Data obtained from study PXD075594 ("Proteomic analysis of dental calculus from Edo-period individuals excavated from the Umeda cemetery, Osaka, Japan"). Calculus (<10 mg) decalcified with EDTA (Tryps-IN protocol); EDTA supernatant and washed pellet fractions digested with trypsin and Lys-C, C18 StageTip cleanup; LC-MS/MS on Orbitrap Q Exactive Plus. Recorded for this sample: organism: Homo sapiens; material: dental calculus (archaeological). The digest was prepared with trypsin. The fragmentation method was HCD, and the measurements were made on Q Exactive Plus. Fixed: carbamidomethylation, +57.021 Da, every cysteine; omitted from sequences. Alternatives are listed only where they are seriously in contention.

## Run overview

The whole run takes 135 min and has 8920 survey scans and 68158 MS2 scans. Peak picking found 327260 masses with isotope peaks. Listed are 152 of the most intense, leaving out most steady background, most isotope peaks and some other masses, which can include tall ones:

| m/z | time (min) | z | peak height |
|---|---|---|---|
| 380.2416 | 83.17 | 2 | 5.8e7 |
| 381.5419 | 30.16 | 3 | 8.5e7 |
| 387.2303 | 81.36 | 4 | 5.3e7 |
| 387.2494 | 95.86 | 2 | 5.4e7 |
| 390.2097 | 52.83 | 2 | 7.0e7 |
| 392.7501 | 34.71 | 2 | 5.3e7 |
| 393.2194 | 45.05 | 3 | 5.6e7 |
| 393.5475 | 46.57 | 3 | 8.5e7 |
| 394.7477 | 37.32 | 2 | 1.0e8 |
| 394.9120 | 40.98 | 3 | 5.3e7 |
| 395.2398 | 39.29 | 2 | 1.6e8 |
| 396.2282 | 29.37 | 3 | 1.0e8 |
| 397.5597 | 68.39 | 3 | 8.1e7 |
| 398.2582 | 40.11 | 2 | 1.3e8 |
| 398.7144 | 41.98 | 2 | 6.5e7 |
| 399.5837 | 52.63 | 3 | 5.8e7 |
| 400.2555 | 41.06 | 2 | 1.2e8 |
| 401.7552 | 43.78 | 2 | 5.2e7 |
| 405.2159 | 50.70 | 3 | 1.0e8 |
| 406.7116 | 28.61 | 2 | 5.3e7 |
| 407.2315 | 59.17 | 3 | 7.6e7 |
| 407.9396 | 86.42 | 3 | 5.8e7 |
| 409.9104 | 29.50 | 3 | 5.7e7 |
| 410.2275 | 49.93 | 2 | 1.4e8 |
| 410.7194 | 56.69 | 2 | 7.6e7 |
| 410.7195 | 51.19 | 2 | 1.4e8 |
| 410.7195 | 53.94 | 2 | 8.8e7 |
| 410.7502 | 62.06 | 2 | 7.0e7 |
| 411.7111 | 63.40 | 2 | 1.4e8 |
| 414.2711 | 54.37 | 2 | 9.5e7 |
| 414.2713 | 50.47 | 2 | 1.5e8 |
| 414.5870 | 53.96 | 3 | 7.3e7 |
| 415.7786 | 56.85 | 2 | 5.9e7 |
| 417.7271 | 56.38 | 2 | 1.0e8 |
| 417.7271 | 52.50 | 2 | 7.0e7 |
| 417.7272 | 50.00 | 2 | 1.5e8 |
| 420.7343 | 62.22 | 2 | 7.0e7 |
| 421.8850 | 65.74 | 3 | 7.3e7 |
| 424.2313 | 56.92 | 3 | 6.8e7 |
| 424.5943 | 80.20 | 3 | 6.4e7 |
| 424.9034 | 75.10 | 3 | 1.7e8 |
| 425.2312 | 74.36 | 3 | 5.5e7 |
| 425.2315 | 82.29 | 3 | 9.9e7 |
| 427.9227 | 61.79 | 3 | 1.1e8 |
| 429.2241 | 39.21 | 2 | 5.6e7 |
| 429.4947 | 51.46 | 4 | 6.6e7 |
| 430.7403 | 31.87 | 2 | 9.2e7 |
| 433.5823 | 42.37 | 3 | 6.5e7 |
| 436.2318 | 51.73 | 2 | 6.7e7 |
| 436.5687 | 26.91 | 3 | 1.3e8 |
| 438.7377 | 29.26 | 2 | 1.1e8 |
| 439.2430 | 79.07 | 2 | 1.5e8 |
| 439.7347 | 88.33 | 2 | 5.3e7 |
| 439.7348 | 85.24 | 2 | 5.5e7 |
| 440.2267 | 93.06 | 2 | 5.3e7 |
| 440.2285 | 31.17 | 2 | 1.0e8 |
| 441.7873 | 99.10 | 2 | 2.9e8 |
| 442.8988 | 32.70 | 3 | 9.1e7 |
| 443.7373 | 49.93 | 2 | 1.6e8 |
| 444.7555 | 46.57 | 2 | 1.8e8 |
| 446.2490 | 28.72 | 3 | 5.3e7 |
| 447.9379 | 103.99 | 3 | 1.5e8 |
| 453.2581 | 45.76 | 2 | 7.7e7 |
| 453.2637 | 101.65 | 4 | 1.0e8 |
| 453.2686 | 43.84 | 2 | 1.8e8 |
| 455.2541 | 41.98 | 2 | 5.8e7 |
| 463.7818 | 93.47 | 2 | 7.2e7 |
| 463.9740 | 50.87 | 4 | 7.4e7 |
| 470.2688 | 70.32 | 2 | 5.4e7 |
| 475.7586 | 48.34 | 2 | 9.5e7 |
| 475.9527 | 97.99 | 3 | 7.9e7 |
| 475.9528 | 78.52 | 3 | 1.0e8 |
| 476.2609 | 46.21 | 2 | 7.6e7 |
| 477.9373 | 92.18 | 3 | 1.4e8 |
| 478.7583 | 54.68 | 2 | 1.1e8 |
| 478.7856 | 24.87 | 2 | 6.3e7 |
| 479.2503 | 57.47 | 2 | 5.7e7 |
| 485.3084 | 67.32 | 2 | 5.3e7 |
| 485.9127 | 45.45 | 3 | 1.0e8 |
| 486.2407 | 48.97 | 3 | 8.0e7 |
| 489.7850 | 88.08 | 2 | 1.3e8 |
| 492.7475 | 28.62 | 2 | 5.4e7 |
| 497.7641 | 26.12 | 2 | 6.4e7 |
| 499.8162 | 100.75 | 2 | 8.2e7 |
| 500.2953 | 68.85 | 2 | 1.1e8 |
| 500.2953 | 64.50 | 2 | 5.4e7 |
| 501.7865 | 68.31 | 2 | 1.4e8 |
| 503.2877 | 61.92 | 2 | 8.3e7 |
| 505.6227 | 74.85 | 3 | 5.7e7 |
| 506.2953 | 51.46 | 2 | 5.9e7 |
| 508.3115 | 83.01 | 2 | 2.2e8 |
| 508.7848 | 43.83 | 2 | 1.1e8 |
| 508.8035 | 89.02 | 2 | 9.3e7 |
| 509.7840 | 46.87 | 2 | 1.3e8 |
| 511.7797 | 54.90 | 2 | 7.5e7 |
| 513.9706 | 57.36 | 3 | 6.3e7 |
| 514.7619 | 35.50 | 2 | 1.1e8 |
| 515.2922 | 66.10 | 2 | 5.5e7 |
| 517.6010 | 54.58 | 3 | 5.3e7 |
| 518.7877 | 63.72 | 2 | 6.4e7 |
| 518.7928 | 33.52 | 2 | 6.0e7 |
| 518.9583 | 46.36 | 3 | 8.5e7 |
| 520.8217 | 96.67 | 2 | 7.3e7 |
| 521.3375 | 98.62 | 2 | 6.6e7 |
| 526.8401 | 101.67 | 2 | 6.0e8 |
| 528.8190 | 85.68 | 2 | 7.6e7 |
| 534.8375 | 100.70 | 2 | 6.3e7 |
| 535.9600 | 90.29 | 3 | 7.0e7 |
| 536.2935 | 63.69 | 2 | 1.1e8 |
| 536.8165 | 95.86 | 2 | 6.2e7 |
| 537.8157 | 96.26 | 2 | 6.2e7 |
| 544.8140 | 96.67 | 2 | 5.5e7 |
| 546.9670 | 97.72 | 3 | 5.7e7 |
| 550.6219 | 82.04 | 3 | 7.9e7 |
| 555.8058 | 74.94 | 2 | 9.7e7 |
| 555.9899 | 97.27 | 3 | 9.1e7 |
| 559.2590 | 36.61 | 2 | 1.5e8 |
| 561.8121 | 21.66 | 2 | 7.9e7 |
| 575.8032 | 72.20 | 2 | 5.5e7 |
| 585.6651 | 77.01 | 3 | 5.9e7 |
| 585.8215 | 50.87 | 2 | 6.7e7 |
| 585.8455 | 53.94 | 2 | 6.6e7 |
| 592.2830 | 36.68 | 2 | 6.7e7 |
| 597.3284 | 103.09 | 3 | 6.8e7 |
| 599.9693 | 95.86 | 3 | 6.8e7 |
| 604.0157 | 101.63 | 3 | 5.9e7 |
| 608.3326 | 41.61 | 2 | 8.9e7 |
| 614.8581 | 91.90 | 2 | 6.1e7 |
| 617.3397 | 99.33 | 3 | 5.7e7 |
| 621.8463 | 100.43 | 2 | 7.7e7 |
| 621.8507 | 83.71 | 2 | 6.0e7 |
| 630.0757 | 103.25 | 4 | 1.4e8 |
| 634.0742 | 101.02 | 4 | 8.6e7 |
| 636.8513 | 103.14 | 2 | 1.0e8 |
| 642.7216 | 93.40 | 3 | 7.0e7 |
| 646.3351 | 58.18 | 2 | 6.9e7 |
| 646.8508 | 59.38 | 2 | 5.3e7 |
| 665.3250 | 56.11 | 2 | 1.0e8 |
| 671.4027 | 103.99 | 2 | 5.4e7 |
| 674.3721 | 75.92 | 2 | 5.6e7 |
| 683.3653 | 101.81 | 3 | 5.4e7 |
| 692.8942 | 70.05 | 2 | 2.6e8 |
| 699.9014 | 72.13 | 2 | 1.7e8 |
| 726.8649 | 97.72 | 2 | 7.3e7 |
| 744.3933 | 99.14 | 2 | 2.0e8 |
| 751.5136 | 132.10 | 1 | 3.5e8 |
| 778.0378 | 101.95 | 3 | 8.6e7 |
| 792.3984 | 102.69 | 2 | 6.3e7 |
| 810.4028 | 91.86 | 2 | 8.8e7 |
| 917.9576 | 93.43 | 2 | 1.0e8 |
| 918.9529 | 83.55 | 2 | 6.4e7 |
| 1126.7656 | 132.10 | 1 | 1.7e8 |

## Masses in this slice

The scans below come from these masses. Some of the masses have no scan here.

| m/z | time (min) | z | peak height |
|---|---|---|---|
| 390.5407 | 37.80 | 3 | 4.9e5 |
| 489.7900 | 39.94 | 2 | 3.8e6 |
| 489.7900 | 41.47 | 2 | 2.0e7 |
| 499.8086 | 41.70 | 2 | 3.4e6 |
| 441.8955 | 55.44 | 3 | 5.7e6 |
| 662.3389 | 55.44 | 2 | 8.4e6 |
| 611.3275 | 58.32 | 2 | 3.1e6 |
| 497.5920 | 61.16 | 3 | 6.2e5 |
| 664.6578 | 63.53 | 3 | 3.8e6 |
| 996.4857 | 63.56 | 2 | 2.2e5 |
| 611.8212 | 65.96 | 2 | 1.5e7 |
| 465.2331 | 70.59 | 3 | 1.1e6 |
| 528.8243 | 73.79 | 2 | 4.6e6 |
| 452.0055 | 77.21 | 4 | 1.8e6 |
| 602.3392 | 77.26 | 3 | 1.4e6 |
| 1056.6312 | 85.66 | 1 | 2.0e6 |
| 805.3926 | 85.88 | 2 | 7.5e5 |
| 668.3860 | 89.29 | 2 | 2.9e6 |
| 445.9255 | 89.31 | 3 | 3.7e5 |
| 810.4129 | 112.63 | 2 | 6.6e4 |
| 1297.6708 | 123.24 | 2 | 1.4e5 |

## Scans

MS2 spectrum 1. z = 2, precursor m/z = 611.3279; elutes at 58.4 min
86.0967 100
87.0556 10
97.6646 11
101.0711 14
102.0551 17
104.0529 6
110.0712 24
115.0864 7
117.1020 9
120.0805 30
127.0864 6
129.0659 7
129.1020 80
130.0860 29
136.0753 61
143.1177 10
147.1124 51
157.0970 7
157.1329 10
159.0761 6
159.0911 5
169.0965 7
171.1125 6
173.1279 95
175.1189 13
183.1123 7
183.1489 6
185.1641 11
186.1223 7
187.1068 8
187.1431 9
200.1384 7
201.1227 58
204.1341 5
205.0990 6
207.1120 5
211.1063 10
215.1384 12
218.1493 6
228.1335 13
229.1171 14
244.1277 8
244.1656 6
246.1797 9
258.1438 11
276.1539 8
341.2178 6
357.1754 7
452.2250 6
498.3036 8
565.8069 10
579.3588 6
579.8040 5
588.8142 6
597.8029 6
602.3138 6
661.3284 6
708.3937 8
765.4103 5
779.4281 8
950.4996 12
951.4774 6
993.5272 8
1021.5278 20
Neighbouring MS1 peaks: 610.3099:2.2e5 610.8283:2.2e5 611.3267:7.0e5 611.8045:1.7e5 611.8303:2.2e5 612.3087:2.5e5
Hits:
* SLAGNAEYAVVK [99%]
Peak labels: y1 at 147.1124, y2 at 246.1797, y6 at 708.3937, y7 at 779.4281, y9 at 950.4996, y10 at 1021.5278, b2 at 201.1227, y1-H2O at 129.1020, y1-NH3 at 130.0860, b2-H2O at 183.1123, a2 at 173.1279, a3 at 244.1656, parent-H2O(2+) at 602.3138, int AG-CO at 101.0711, int AG at 129.0659, int AV-CO at 143.1177, int AV at 171.1125, immonium L/I at 86.0967, immonium N at 87.0556, immonium E at 102.0551, immonium Y at 136.0753

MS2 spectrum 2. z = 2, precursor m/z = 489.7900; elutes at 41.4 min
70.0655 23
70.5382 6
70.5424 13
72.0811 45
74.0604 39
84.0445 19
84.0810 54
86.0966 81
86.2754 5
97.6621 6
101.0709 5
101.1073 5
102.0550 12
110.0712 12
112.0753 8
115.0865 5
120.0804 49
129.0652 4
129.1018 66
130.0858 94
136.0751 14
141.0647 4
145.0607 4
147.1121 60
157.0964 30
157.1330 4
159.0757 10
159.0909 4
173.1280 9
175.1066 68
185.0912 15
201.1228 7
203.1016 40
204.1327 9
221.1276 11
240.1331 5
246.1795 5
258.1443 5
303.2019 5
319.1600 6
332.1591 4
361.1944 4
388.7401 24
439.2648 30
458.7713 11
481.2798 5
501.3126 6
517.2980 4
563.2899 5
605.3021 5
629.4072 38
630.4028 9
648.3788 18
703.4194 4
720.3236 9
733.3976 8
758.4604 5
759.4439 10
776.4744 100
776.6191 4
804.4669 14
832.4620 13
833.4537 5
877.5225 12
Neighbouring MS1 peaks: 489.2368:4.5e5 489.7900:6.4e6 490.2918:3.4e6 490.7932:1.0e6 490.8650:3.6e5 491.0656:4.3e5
Hits:
* TTFGRIGVK [70%]
* TTFGRLGVK [30%]
Peak labels (best match): y1 at 147.1121, y2 at 246.1795, y3 at 303.2019, y6 at 629.4072, y7 at 776.4744, y7(2+) at 388.7401, y8 at 877.5225, y8(2+) at 439.2648, b2 at 203.1016, b5 at 563.2899, b7 at 733.3976, b8 at 832.4620, y1-H2O at 129.1018, y1-NH3 at 130.0858, y7-NH3 at 759.4439, b2-H2O at 185.0912, b3-H2O at 332.1591, a1 at 74.0604, a2 at 175.1066, a8 at 804.4669, parent-NH3(2+) at 481.2798, int GV at 157.0964, int FGR at 361.1944, immonium V at 72.0811, immonium K-NH3 at 84.0810, immonium L/I at 86.0966, immonium K at 101.1073, immonium F at 120.0804

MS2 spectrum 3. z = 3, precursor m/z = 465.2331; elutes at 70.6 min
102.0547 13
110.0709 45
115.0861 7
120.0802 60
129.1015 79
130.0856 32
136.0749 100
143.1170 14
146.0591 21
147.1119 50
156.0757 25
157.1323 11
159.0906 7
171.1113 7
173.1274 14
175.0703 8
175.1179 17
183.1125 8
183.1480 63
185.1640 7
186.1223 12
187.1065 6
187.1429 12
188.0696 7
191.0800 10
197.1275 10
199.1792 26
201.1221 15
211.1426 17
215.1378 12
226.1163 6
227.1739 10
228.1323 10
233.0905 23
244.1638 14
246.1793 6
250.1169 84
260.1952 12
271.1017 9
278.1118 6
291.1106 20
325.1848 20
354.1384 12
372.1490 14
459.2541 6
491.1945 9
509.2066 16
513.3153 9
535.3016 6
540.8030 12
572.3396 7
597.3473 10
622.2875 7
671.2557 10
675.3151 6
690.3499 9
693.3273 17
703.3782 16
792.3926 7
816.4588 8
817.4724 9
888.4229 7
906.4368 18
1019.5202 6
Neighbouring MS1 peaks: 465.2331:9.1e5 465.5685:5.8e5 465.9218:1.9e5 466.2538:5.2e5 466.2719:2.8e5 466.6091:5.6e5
Hits:
* NYPINVALHTDH [99%]
Peak labels: y1 at 156.0757, y2 at 271.1017, y3 at 372.1490, y4 at 509.2066, y5 at 622.2875, y6 at 693.3273, y7 at 792.3926, y8 at 906.4368, y9 at 1019.5202, b2 at 278.1118, y3-H2O at 354.1384, y4-H2O at 491.1945, y6-H2O at 675.3151, y8-H2O at 888.4229, a2 at 250.1169, int PIN at 325.1848, immonium H at 110.0709, immonium Y at 136.0749

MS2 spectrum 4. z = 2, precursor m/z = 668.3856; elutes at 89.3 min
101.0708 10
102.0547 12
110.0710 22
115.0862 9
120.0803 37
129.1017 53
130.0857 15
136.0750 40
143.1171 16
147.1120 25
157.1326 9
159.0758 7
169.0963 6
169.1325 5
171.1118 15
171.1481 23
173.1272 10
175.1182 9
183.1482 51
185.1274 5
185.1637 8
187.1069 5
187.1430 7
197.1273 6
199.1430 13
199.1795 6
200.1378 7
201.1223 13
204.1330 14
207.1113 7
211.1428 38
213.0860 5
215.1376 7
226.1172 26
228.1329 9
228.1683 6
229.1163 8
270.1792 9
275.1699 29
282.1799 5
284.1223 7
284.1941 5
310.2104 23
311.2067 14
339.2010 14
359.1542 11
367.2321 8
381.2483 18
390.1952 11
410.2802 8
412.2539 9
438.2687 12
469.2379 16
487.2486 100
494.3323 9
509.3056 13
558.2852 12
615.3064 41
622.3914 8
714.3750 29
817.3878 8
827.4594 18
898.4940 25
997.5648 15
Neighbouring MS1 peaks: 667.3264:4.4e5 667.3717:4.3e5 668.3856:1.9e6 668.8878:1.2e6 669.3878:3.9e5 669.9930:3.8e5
Hits:
* GAPIVALVGAPN(+0.98)AGK [99%]
Peak labels: y1 at 147.1120, y2 at 204.1330, y3 at 275.1699, y4 at 390.1952, y5 at 487.2486, y6 at 558.2852, y7 at 615.3064, y8 at 714.3750, y9 at 827.4594, y10 at 898.4940, y11 at 997.5648, b3 at 226.1172, b4 at 339.2010, b5 at 438.2687, b6 at 509.3056, b7 at 622.3914, y1-H2O at 129.1017, y1-NH3 at 130.0857, y2-NH3 at 187.1069, a2 at 101.0708, a4 at 311.2067, int VA-CO at 143.1171, int AL-CO at 157.1326, int AP at 169.0963, int VA at 171.1118, int PI-CO at 183.1482, int AL at 185.1274, int PI at 211.1428, int PN(+0.98) at 213.0860, int VGA at 228.1329, int LVG at 270.1792, int API at 282.1799, int APN(+0.98) at 284.1223, int IVA at 284.1941, int PIV at 310.2104, int APIV at 381.2483, int PIVAL at 494.3323

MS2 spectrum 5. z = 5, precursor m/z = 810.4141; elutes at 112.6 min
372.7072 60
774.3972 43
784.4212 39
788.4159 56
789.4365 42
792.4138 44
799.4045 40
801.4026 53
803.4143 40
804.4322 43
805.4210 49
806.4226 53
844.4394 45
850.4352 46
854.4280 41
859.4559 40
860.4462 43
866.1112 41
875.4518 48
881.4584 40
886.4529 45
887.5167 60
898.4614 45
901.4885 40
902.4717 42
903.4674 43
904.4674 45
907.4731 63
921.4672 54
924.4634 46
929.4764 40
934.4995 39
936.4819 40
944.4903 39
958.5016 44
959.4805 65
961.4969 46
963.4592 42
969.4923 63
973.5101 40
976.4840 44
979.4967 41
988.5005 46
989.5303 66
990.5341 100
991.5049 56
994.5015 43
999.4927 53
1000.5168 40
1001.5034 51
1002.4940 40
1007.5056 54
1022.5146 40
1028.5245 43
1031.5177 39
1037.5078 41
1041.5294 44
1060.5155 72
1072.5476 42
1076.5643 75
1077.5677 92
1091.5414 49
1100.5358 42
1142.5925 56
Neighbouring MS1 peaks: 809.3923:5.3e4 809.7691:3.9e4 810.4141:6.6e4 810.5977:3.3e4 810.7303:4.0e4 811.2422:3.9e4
Hits: no reliable match

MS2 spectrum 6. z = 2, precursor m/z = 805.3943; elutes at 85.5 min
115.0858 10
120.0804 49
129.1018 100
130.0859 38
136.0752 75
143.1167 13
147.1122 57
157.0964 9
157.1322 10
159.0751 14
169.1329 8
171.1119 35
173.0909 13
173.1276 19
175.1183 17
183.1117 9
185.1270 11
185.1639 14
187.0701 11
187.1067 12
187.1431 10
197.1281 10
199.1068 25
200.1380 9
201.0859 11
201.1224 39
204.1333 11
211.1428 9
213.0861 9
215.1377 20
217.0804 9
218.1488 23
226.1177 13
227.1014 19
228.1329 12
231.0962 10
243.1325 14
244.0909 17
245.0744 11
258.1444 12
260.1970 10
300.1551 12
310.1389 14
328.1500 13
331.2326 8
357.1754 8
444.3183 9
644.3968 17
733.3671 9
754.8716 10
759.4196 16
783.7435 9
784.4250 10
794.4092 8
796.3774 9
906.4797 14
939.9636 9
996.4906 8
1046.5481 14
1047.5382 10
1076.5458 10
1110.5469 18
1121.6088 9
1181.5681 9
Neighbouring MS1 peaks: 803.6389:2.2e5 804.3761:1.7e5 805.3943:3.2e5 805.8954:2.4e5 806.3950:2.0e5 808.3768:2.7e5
Hits:
* TPETAGM(+15.99)FDAELLAK [99%]
Peak labels: y1 at 147.1122, y2 at 218.1488, y3 at 331.2326, y4 at 444.3183, y6 at 644.3968, y7 at 759.4196, y8 at 906.4797, y10 at 1110.5469, y11 at 1181.5681, y14(2+) at 754.8716, b2 at 199.1068, b3 at 328.1500, y1-H2O at 129.1018, y1-NH3 at 130.0859, y2-H2O at 200.1380, y2-NH3 at 201.1224, y10-CH4SO at 1046.5481, b3-H2O at 310.1389, a2 at 171.1119, a3 at 300.1551, parent-H2O(2+) at 796.3774, immonium F at 120.0804

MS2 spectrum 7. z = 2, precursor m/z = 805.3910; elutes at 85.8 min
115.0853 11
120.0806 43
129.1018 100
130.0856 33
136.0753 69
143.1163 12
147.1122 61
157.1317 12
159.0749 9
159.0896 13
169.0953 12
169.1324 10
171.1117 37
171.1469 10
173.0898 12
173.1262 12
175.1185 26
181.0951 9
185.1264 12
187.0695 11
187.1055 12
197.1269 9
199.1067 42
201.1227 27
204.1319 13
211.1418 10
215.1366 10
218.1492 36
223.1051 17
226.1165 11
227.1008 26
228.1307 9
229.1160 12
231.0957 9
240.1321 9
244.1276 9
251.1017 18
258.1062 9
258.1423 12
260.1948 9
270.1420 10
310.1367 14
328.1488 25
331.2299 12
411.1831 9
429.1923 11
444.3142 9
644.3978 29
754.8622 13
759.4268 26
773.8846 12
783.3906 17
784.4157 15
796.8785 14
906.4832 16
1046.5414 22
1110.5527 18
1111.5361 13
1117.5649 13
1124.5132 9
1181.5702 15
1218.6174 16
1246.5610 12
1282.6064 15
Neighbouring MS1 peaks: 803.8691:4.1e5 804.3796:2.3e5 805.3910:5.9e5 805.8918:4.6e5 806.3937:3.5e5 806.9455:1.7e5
The same precursor as scan 6 and at about the same time. The peaks in common include scan 6's y3, y4, y6, y7, y8, y10, y11 and y14(2+).
Hits:
* TPETAGM(+15.99)FDAELLAK [99%]
Peak labels: y1 at 147.1122, y2 at 218.1492, y3 at 331.2299, y4 at 444.3142, y6 at 644.3978, y7 at 759.4268, y8 at 906.4832, y10 at 1110.5527, y11 at 1181.5702, y12 at 1282.6064, y14(2+) at 754.8622, b2 at 199.1067, b3 at 328.1488, b4 at 429.1923, y1-H2O at 129.1018, y1-NH3 at 130.0856, y2-NH3 at 201.1227, y10-CH4SO at 1046.5414, b2-H2O at 181.0951, b3-H2O at 310.1367, b4-H2O at 411.1831, a2 at 171.1117, parent-NH3(2+) at 796.8785, int LA-CO at 157.1317, int DA-CO at 159.0749, int TA at 173.0898, int LA at 185.1264, int DA at 187.0695, int PE at 227.1008, int ET at 231.0957, immonium F at 120.0806

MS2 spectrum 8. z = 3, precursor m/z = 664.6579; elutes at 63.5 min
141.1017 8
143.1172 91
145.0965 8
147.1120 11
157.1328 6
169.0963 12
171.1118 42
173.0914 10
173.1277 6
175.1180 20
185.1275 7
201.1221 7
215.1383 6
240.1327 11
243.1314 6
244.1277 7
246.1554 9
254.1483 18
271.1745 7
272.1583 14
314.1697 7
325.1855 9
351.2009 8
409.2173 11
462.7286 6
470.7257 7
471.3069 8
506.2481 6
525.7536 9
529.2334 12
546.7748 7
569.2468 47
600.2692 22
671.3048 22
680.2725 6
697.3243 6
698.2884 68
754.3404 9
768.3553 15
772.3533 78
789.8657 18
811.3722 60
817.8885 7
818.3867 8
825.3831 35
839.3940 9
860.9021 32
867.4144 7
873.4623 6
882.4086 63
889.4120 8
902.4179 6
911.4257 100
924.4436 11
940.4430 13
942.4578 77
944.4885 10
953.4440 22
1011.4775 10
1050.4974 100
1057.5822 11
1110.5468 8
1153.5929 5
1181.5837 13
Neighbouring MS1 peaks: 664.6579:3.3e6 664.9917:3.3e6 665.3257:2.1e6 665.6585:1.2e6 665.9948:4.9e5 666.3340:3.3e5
Hits:
* AVTAAAREGDPAALECYAR [99%]
Peak labels: y1 at 175.1180, y2 at 246.1554, y3 at 409.2173, y4 at 569.2468, y5 at 698.2884, y6 at 811.3722, y7 at 882.4086, y8 at 953.4440, y9 at 1050.4974, y9(2+) at 525.7536, y13(2+) at 754.3404, y14(2+) at 789.8657, y15(2+) at 825.3831, y16(2+) at 860.9021, y17(2+) at 911.4257, b2 at 171.1118, b3 at 272.1583, b10 at 942.4578, b12 at 1110.5468, b13 at 1181.5837, y5-H2O at 680.2725, y17-H2O(2+) at 902.4179, b3-H2O at 254.1483, b4-H2O at 325.1855, b10-H2O at 924.4436, b10-H2O(2+) at 462.7286, b12-H2O(2+) at 546.7748, a2 at 143.1172, a13 at 1153.5929, int PA-CO at 141.1017, int TA-CO at 145.0965, int AL-CO at 157.1328, int PA at 169.0963, int TA at 173.0914, int VT-CO at 173.1277, int AL at 185.1275, int VT at 201.1221, int LE-CO at 215.1383, int PAA at 240.1327, int LE at 243.1314, int TAA at 244.1277, int ALE at 314.1697

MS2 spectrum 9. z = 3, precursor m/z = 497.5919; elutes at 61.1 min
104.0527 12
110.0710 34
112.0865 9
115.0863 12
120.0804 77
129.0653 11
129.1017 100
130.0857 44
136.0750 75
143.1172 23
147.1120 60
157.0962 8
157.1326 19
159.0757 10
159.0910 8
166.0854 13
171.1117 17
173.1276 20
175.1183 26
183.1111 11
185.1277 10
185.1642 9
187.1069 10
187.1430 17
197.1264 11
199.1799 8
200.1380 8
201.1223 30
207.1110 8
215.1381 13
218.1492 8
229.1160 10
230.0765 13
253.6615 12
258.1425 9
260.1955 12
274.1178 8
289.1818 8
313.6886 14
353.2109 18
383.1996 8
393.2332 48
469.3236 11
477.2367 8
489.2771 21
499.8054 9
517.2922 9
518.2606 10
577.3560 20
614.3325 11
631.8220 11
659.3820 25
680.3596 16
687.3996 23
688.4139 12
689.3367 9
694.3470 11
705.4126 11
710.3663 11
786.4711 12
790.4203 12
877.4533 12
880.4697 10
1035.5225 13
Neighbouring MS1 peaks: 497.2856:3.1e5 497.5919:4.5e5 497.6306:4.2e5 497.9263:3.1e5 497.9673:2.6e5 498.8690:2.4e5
Hits:
* LN(+0.98)GGLGTSMGLDRAK [99%]
Peak labels: y1 at 147.1120, y2 at 218.1492, y4 at 489.2771, y6 at 659.3820, y7 at 790.4203, y8 at 877.4533, y10 at 1035.5225, y10(2+) at 518.2606, y13(2+) at 631.8220, y14(2+) at 689.3367, b2 at 229.1160, y1-H2O at 129.1017, y1-NH3 at 130.0857, y2-H2O at 200.1380, a2 at 201.1223, a3 at 258.1425, int N(+0.98)GG at 230.0765, immonium M at 104.0527, immonium R-NH3 at 112.0865

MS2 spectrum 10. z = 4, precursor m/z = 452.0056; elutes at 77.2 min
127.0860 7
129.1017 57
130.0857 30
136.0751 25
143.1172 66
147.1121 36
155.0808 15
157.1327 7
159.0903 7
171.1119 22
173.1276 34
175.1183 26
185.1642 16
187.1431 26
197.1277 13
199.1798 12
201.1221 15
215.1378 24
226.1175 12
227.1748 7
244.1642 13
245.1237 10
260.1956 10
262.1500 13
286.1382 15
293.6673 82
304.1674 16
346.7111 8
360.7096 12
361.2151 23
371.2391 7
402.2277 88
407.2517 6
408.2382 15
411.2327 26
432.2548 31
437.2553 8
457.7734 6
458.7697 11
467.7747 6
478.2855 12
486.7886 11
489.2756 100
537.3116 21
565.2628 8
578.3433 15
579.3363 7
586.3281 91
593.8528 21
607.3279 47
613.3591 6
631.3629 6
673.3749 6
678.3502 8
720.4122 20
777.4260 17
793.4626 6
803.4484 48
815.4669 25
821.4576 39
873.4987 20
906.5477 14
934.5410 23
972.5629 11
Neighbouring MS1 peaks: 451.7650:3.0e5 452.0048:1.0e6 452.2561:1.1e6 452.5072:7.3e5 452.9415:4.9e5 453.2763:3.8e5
Hits:
* RHIAEITLLGDPGAVSR [99%]
Peak labels: y1 at 175.1183, y2 at 262.1500, y3 at 361.2151, y4 at 432.2548, y5 at 489.2756, y6 at 586.3281, y6(2+) at 293.6673, b3 at 407.2517, b4 at 478.2855, b5 at 607.3279, b5(2+) at 304.1674, b6 at 720.4122, b6(2+) at 360.7096, b7 at 821.4576, b7(2+) at 411.2327, b8 at 934.5410, b8(2+) at 467.7747, y2-NH3 at 245.1237, b7-H2O at 803.4484, b7-H2O(2+) at 402.2277, b8-H2O(2+) at 458.7697, a5 at 579.3363, a7 at 793.4626, a8 at 906.5477, int PG-CO at 127.0860, int LG-CO at 143.1172, int PG at 155.0808, int LG at 171.1119, int IT-CO at 187.1431, int IT-H2O at 197.1277, int LL-CO at 199.1798, int IT at 215.1378, int PGA at 226.1175, int LL at 227.1748, int LGD at 286.1382

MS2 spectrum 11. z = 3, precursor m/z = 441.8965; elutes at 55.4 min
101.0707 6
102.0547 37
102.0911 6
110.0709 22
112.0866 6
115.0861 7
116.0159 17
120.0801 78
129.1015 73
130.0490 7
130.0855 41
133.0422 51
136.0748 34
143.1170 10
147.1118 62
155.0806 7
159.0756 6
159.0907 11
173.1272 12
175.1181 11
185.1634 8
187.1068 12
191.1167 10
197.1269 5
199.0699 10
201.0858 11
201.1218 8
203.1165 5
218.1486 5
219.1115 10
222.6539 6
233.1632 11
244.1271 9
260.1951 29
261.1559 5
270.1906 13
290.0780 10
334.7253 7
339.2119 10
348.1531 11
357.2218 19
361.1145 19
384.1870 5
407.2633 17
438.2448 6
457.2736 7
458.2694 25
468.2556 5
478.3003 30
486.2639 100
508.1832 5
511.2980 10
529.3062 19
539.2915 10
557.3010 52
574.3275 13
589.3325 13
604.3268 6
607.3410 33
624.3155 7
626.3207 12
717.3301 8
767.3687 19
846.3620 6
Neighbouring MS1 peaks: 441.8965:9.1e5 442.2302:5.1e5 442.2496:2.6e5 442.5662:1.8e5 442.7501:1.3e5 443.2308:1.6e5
Hits:
* RLSEACEAFLK [99%]
Peak labels: y1 at 147.1118, y2 at 260.1951, y3 at 407.2633, y4 at 478.3003, y5 at 607.3410, y6 at 767.3687, y6(2+) at 384.1870, b2 at 270.1906, b3 at 357.2218, b4 at 486.2639, b5 at 557.3010, b6 at 717.3301, y1-H2O at 129.1015, y1-NH3 at 130.0855, y5-H2O at 589.3325, b3-H2O at 339.2119, b4-H2O at 468.2556, b5-H2O at 539.2915, a4 at 458.2694, a5 at 529.3062, int LS-CO at 173.1272, int AF-CO at 191.1167, int EA at 201.0858, int LS at 201.1218, int AF at 219.1115, int FL-CO at 233.1632, int FL at 261.1559, int CE at 290.0780, int EAF at 348.1531, int EAC at 361.1145, int CEAF at 508.1832, immonium E at 102.0547, immonium R-NH3 at 112.0866, immonium F at 120.0801, immonium C(cam) at 133.0422

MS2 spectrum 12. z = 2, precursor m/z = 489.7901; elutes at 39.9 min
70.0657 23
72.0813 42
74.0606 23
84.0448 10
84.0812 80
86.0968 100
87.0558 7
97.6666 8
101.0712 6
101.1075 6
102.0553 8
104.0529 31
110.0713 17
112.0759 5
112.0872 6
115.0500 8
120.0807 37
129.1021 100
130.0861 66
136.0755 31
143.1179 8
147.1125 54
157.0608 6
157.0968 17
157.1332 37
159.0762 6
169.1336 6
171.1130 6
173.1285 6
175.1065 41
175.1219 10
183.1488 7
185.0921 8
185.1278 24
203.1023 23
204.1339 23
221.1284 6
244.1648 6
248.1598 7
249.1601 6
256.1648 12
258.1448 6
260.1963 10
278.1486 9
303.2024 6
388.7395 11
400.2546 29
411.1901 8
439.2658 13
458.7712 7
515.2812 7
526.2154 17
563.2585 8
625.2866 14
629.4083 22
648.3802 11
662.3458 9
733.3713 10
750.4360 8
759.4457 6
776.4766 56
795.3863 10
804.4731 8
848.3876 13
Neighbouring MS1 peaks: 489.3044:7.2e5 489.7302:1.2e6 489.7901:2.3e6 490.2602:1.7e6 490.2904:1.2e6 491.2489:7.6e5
Hits:
* TTFGRIGVK [70%]
* TTFGRLGVK [25%]
Peak labels (best match): y1 at 147.1125, y3 at 303.2024, y6 at 629.4083, y7 at 776.4766, y7(2+) at 388.7395, y8(2+) at 439.2658, b2 at 203.1023, y1-H2O at 129.1021, y1-NH3 at 130.0861, y7-NH3 at 759.4457, b2-H2O at 185.0921, a1 at 74.0606, a2 at 175.1065, int IG-CO at 143.1179, int GV at 157.0968, int IG at 171.1130, immonium V at 72.0813, immonium K-NH3 at 84.0812, immonium L/I at 86.0968, immonium K at 101.1075, immonium R-NH3 at 112.0872, immonium F at 120.0807

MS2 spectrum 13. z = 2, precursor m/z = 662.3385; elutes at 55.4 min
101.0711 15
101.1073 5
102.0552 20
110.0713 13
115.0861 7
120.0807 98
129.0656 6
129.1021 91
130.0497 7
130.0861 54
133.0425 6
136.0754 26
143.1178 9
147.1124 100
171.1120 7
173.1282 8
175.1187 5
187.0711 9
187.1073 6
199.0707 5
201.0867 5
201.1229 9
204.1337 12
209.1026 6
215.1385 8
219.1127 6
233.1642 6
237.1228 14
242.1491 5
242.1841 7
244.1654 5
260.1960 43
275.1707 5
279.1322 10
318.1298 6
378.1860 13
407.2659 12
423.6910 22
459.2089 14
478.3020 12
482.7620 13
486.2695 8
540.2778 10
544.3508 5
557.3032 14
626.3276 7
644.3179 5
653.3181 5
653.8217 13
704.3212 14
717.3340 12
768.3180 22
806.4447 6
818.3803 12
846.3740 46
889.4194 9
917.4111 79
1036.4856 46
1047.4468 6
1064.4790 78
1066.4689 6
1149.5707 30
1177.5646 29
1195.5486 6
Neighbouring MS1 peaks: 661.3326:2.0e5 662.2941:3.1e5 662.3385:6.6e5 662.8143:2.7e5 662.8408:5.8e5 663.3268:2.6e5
Same neutral mass as scan 11, at another charge and at about the same time. Shared peaks include scan 11's b4, b5, b6, y1, y2, y3 and y4.
Hits:
* RLSEACEAFLK [99%]
Peak labels: y1 at 147.1124, y2 at 260.1960, y3 at 407.2659, y4 at 478.3020, b4 at 486.2695, b5 at 557.3032, b6 at 717.3340, b7 at 846.3740, b7(2+) at 423.6910, b8 at 917.4111, b8(2+) at 459.2089, b9 at 1064.4790, b10 at 1177.5646, y1-H2O at 129.1021, y1-NH3 at 130.0861, y2-H2O at 242.1841, b5-NH3 at 540.2778, b9-NH3 at 1047.4468, a7 at 818.3803, a8 at 889.4194, a9 at 1036.4856, a10 at 1149.5707, parent-NH3(2+) at 653.8217, int LS-CO at 173.1282, int EA at 201.0867, int LS at 201.1229, int AF at 219.1127, immonium K at 101.1073, immonium E at 102.0552, immonium F at 120.0807, immonium C(cam) at 133.0425

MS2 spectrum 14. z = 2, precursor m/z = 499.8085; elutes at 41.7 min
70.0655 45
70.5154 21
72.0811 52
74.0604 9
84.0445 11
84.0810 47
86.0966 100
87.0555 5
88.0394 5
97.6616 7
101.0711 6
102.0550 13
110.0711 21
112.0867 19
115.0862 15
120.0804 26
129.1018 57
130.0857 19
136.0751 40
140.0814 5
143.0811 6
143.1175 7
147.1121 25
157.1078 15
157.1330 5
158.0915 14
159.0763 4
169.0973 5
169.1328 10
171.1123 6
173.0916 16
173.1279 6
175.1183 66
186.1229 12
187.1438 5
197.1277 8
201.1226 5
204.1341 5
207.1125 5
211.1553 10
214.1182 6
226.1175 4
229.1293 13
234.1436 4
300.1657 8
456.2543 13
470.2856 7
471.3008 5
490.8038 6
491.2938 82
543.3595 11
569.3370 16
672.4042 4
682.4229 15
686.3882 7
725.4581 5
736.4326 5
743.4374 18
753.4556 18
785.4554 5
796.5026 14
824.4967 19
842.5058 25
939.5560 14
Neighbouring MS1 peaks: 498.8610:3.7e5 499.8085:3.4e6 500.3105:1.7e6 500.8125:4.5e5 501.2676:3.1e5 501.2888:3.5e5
Hits:
* RVAELLAAR [99%]
Peak labels: y1 at 175.1183, y5 at 543.3595, y6 at 672.4042, y7 at 743.4374, y8 at 842.5058, b4 at 456.2543, b5 at 569.3370, b6 at 682.4229, b7 at 753.4556, b8 at 824.4967, y1-H2O at 157.1078, y1-NH3 at 158.0915, y2-NH3 at 229.1293, y3-NH3 at 300.1657, b7-NH3 at 736.4326, a8 at 796.5026, parent-H2O(2+) at 490.8038, parent-NH3(2+) at 491.2938, int AA-CO at 115.0862, int AA at 143.0811, int VA-CO at 143.1175, int VA at 171.1123, immonium V at 72.0811, immonium E-H2O at 84.0445, immonium L/I at 86.0966, immonium E at 102.0550, immonium R-NH3 at 112.0867

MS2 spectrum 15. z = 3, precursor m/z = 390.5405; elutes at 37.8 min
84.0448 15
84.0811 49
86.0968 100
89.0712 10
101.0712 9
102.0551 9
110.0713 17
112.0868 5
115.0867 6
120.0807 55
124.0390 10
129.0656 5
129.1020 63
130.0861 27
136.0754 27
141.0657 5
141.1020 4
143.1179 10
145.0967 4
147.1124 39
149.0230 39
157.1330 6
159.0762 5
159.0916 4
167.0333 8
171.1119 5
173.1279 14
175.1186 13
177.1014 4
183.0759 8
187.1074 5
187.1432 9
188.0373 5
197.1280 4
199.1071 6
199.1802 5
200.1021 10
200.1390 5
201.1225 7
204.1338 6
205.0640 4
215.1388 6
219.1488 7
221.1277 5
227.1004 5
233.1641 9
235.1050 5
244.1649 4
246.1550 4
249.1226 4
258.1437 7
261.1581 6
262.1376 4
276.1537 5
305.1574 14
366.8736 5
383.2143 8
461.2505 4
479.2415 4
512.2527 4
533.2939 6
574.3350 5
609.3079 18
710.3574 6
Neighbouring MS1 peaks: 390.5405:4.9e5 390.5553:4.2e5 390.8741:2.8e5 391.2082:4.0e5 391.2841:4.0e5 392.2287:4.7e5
Hits:
* AQLFTPEHAR [95%]
Peak labels: y1 at 175.1186, y2 at 246.1550, y3 at 383.2143, y4 at 512.2527, y5 at 609.3079, y5(2+) at 305.1574, y6 at 710.3574, b2 at 200.1021, b2-NH3 at 183.0759, immonium E-H2O at 84.0448, immonium L/I at 86.0968, immonium Q at 101.0712, immonium E at 102.0551, immonium H at 110.0713, immonium R-NH3 at 112.0868, immonium F at 120.0807

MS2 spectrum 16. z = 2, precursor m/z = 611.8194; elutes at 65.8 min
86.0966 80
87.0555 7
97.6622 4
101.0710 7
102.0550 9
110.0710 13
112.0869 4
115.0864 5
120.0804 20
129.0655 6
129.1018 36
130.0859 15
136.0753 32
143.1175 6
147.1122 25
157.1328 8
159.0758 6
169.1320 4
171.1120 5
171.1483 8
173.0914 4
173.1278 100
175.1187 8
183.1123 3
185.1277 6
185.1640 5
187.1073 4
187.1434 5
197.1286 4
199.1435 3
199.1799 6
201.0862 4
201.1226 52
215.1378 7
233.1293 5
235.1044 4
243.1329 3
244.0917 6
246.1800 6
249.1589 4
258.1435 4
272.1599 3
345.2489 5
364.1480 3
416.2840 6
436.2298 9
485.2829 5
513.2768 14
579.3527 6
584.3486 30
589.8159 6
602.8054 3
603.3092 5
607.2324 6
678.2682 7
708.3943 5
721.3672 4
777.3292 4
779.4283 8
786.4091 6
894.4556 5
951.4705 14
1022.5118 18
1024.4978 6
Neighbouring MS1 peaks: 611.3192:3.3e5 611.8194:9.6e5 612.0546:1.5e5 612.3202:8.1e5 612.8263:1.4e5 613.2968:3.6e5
Relative to scan 1, the neutral mass is about 0.98 Da heavier. Recurring here: scan 1's b2, y1, y2, y6 and y7. Moved by the same mass: scan 1's y9 to 951.4705, y10 to 1022.5118.
Hits:
* SLAGN(+0.98)AEYAVVK [99%]
Peak labels: y1 at 147.1122, y2 at 246.1800, y3 at 345.2489, y4 at 416.2840, y5 at 579.3527, y6 at 708.3943, y7 at 779.4283, y8 at 894.4556, y9 at 951.4705, y10 at 1022.5118, b2 at 201.1226, b3 at 272.1599, y1-H2O at 129.1018, y1-NH3 at 130.0859, b2-H2O at 183.1123, a2 at 173.1278, parent-NH3(2+) at 603.3092, int AG-CO at 101.0710, int AG at 129.0655, int AV-CO at 143.1175, int LA-CO at 157.1328, int AV at 171.1120, int VV-CO at 171.1483, int AE-CO at 173.0914, int LA at 185.1277, int VV at 199.1435, int AE at 201.0862, int AGN(+0.98) at 244.0917, int AEY at 364.1480, immonium L/I at 86.0966, immonium E at 102.0550, immonium Y at 136.0753

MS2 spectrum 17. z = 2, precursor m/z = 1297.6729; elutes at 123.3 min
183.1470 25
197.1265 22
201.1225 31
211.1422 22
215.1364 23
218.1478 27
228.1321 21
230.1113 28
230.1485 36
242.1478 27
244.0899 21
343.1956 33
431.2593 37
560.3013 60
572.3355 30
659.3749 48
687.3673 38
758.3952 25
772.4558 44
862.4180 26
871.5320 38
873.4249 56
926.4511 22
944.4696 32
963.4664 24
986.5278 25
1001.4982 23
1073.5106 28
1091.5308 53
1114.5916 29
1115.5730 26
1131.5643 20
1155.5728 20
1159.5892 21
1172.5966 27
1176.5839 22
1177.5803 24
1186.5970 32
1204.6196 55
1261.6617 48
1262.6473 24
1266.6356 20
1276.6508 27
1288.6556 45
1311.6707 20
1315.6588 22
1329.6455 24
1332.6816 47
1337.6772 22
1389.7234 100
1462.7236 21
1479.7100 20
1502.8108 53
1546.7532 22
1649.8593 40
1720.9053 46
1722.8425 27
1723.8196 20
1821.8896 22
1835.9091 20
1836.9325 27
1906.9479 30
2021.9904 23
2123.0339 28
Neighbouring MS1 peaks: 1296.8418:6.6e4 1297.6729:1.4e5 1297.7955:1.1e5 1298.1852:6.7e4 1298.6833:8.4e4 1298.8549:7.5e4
Hits:
* AGLTKTDADAFLGAFQDVLVENVAK with an M+1 precursor [90%]
Peak labels: y2 at 218.1478, y4 at 431.2593, y5 at 560.3013, y6 at 659.3749, y7 at 772.4558, y8 at 871.5320, y9 at 986.5278, y10 at 1114.5916, y13 at 1389.7234, y14 at 1502.8108, y15 at 1649.8593, y16 at 1720.9053, y17 at 1835.9091, y18 at 1906.9479, y19 at 2021.9904, y20 at 2123.0339, y22(2+) at 1176.5839, b3 at 242.1478, b4 at 343.1956, b6 at 572.3355, b7 at 687.3673, b8 at 758.3952, b9 at 873.4249, b10 at 944.4696, b11 at 1091.5308, b12 at 1204.6196, b13 at 1261.6617, b14 at 1332.6816, b15 at 1479.7100, b17 at 1722.8425, b18 at 1821.8896, y2-NH3 at 201.1225, b10-H2O at 926.4511, b11-H2O at 1073.5106, b12-H2O at 1186.5970, b14-NH3 at 1315.6588, b15-NH3 at 1462.7236, parent-NH3(2+) at 1288.6556, int LT-H2O at 197.1265, int LT at 215.1364, int TK at 230.1485, int QD at 244.0899

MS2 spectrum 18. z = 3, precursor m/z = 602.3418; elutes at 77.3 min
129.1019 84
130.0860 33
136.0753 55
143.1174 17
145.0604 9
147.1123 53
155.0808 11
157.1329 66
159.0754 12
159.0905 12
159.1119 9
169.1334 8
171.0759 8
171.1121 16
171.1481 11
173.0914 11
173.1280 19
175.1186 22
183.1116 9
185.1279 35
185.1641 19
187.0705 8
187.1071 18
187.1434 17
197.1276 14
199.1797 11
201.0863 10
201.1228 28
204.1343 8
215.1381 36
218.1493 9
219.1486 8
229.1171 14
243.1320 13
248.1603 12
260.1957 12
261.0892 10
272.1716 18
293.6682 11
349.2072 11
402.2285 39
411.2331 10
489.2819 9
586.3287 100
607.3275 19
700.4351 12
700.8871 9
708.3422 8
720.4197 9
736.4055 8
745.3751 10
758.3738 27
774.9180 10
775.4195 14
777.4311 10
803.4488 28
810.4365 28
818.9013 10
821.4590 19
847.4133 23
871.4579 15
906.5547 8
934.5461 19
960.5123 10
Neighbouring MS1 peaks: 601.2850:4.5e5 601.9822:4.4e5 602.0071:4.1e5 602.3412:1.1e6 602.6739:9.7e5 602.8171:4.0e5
The same neutral mass as scan 10, in a different charge state and at about the same time. Recurring here: scan 10's b6, b7, b7(2+), b8, y1, y5, y6 and y6(2+).
Hits:
* RHIAEITLLGDPGAVSR [99%]
Peak labels: y1 at 175.1186, y5 at 489.2819, y6 at 586.3287, y6(2+) at 293.6682, y8 at 758.3738, y9 at 871.4579, b5 at 607.3275, b6 at 720.4197, b7 at 821.4590, b7(2+) at 411.2331, b8 at 934.5461, b7-H2O at 803.4488, b7-H2O(2+) at 402.2285, a8 at 906.5547

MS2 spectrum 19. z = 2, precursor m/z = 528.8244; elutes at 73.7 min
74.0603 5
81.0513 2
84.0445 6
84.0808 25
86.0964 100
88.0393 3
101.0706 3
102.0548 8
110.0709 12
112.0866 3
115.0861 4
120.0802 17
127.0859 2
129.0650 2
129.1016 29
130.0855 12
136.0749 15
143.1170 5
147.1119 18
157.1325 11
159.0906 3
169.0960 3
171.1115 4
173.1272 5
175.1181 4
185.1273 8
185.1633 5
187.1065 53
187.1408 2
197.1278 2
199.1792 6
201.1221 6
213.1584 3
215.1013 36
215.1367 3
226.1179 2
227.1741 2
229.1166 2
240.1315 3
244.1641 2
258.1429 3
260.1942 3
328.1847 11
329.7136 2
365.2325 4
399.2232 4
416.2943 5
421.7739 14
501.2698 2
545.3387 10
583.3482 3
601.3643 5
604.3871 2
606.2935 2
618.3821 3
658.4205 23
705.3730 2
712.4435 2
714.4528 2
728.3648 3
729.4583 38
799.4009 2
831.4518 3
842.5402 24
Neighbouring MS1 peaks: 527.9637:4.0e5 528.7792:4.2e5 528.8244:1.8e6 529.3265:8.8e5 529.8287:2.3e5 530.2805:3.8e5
Hits:
* DVLALQ(+0.98)RLK [99%]
Peak labels: y1 at 147.1119, y2 at 260.1942, y3 at 416.2943, y4 at 545.3387, y5 at 658.4205, y5(2+) at 329.7136, y6 at 729.4583, y6(2+) at 365.2325, y7 at 842.5402, y7(2+) at 421.7739, b2 at 215.1013, b3 at 328.1847, b4 at 399.2232, y1-H2O at 129.1016, y1-NH3 at 130.0855, a1 at 88.0393, a2 at 187.1065, int LA-CO at 157.1325, int LA at 185.1273, int VL-CO at 185.1633, int VL at 213.1584, immonium K-NH3 at 84.0808, immonium L/I at 86.0964, immonium R-NH3 at 112.0866

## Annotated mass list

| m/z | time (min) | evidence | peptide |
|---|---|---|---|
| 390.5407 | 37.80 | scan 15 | AQLFTPEHAR |
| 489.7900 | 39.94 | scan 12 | TTFGRIGVK (I or L uncertain) |
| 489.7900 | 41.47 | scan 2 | TTFGRIGVK (I or L uncertain) |
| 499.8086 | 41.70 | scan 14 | RVAELLAAR |
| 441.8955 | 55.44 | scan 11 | RLSEACEAFLK |
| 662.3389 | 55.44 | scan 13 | RLSEACEAFLK |
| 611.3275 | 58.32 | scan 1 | SLAGNAEYAVVK |
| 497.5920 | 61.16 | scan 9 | LN(+0.98)GGLGTSMGLDRAK |
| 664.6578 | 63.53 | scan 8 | AVTAAAREGDPAALECYAR |
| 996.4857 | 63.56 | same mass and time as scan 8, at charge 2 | AVTAAAREGDPAALECYAR |
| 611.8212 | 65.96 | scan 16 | SLAGN(+0.98)AEYAVVK |
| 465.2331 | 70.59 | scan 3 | NYPINVALHTDH |
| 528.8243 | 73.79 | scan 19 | DVLALQ(+0.98)RLK |
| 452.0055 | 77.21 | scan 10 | RHIAEITLLGDPGAVSR |
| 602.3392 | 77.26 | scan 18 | RHIAEITLLGDPGAVSR |
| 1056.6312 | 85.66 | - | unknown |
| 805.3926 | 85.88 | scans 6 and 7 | TPETAGM(+15.99)FDAELLAK |
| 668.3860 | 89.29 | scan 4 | GAPIVALVGAPN(+0.98)AGK |
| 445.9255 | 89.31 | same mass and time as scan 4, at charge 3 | GAPIVALVGAPN(+0.98)AGK |
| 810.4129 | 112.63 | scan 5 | unknown |
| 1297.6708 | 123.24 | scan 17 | AGLTKTDADAFLGAFQDVLVENVAK with an M+1 precursor |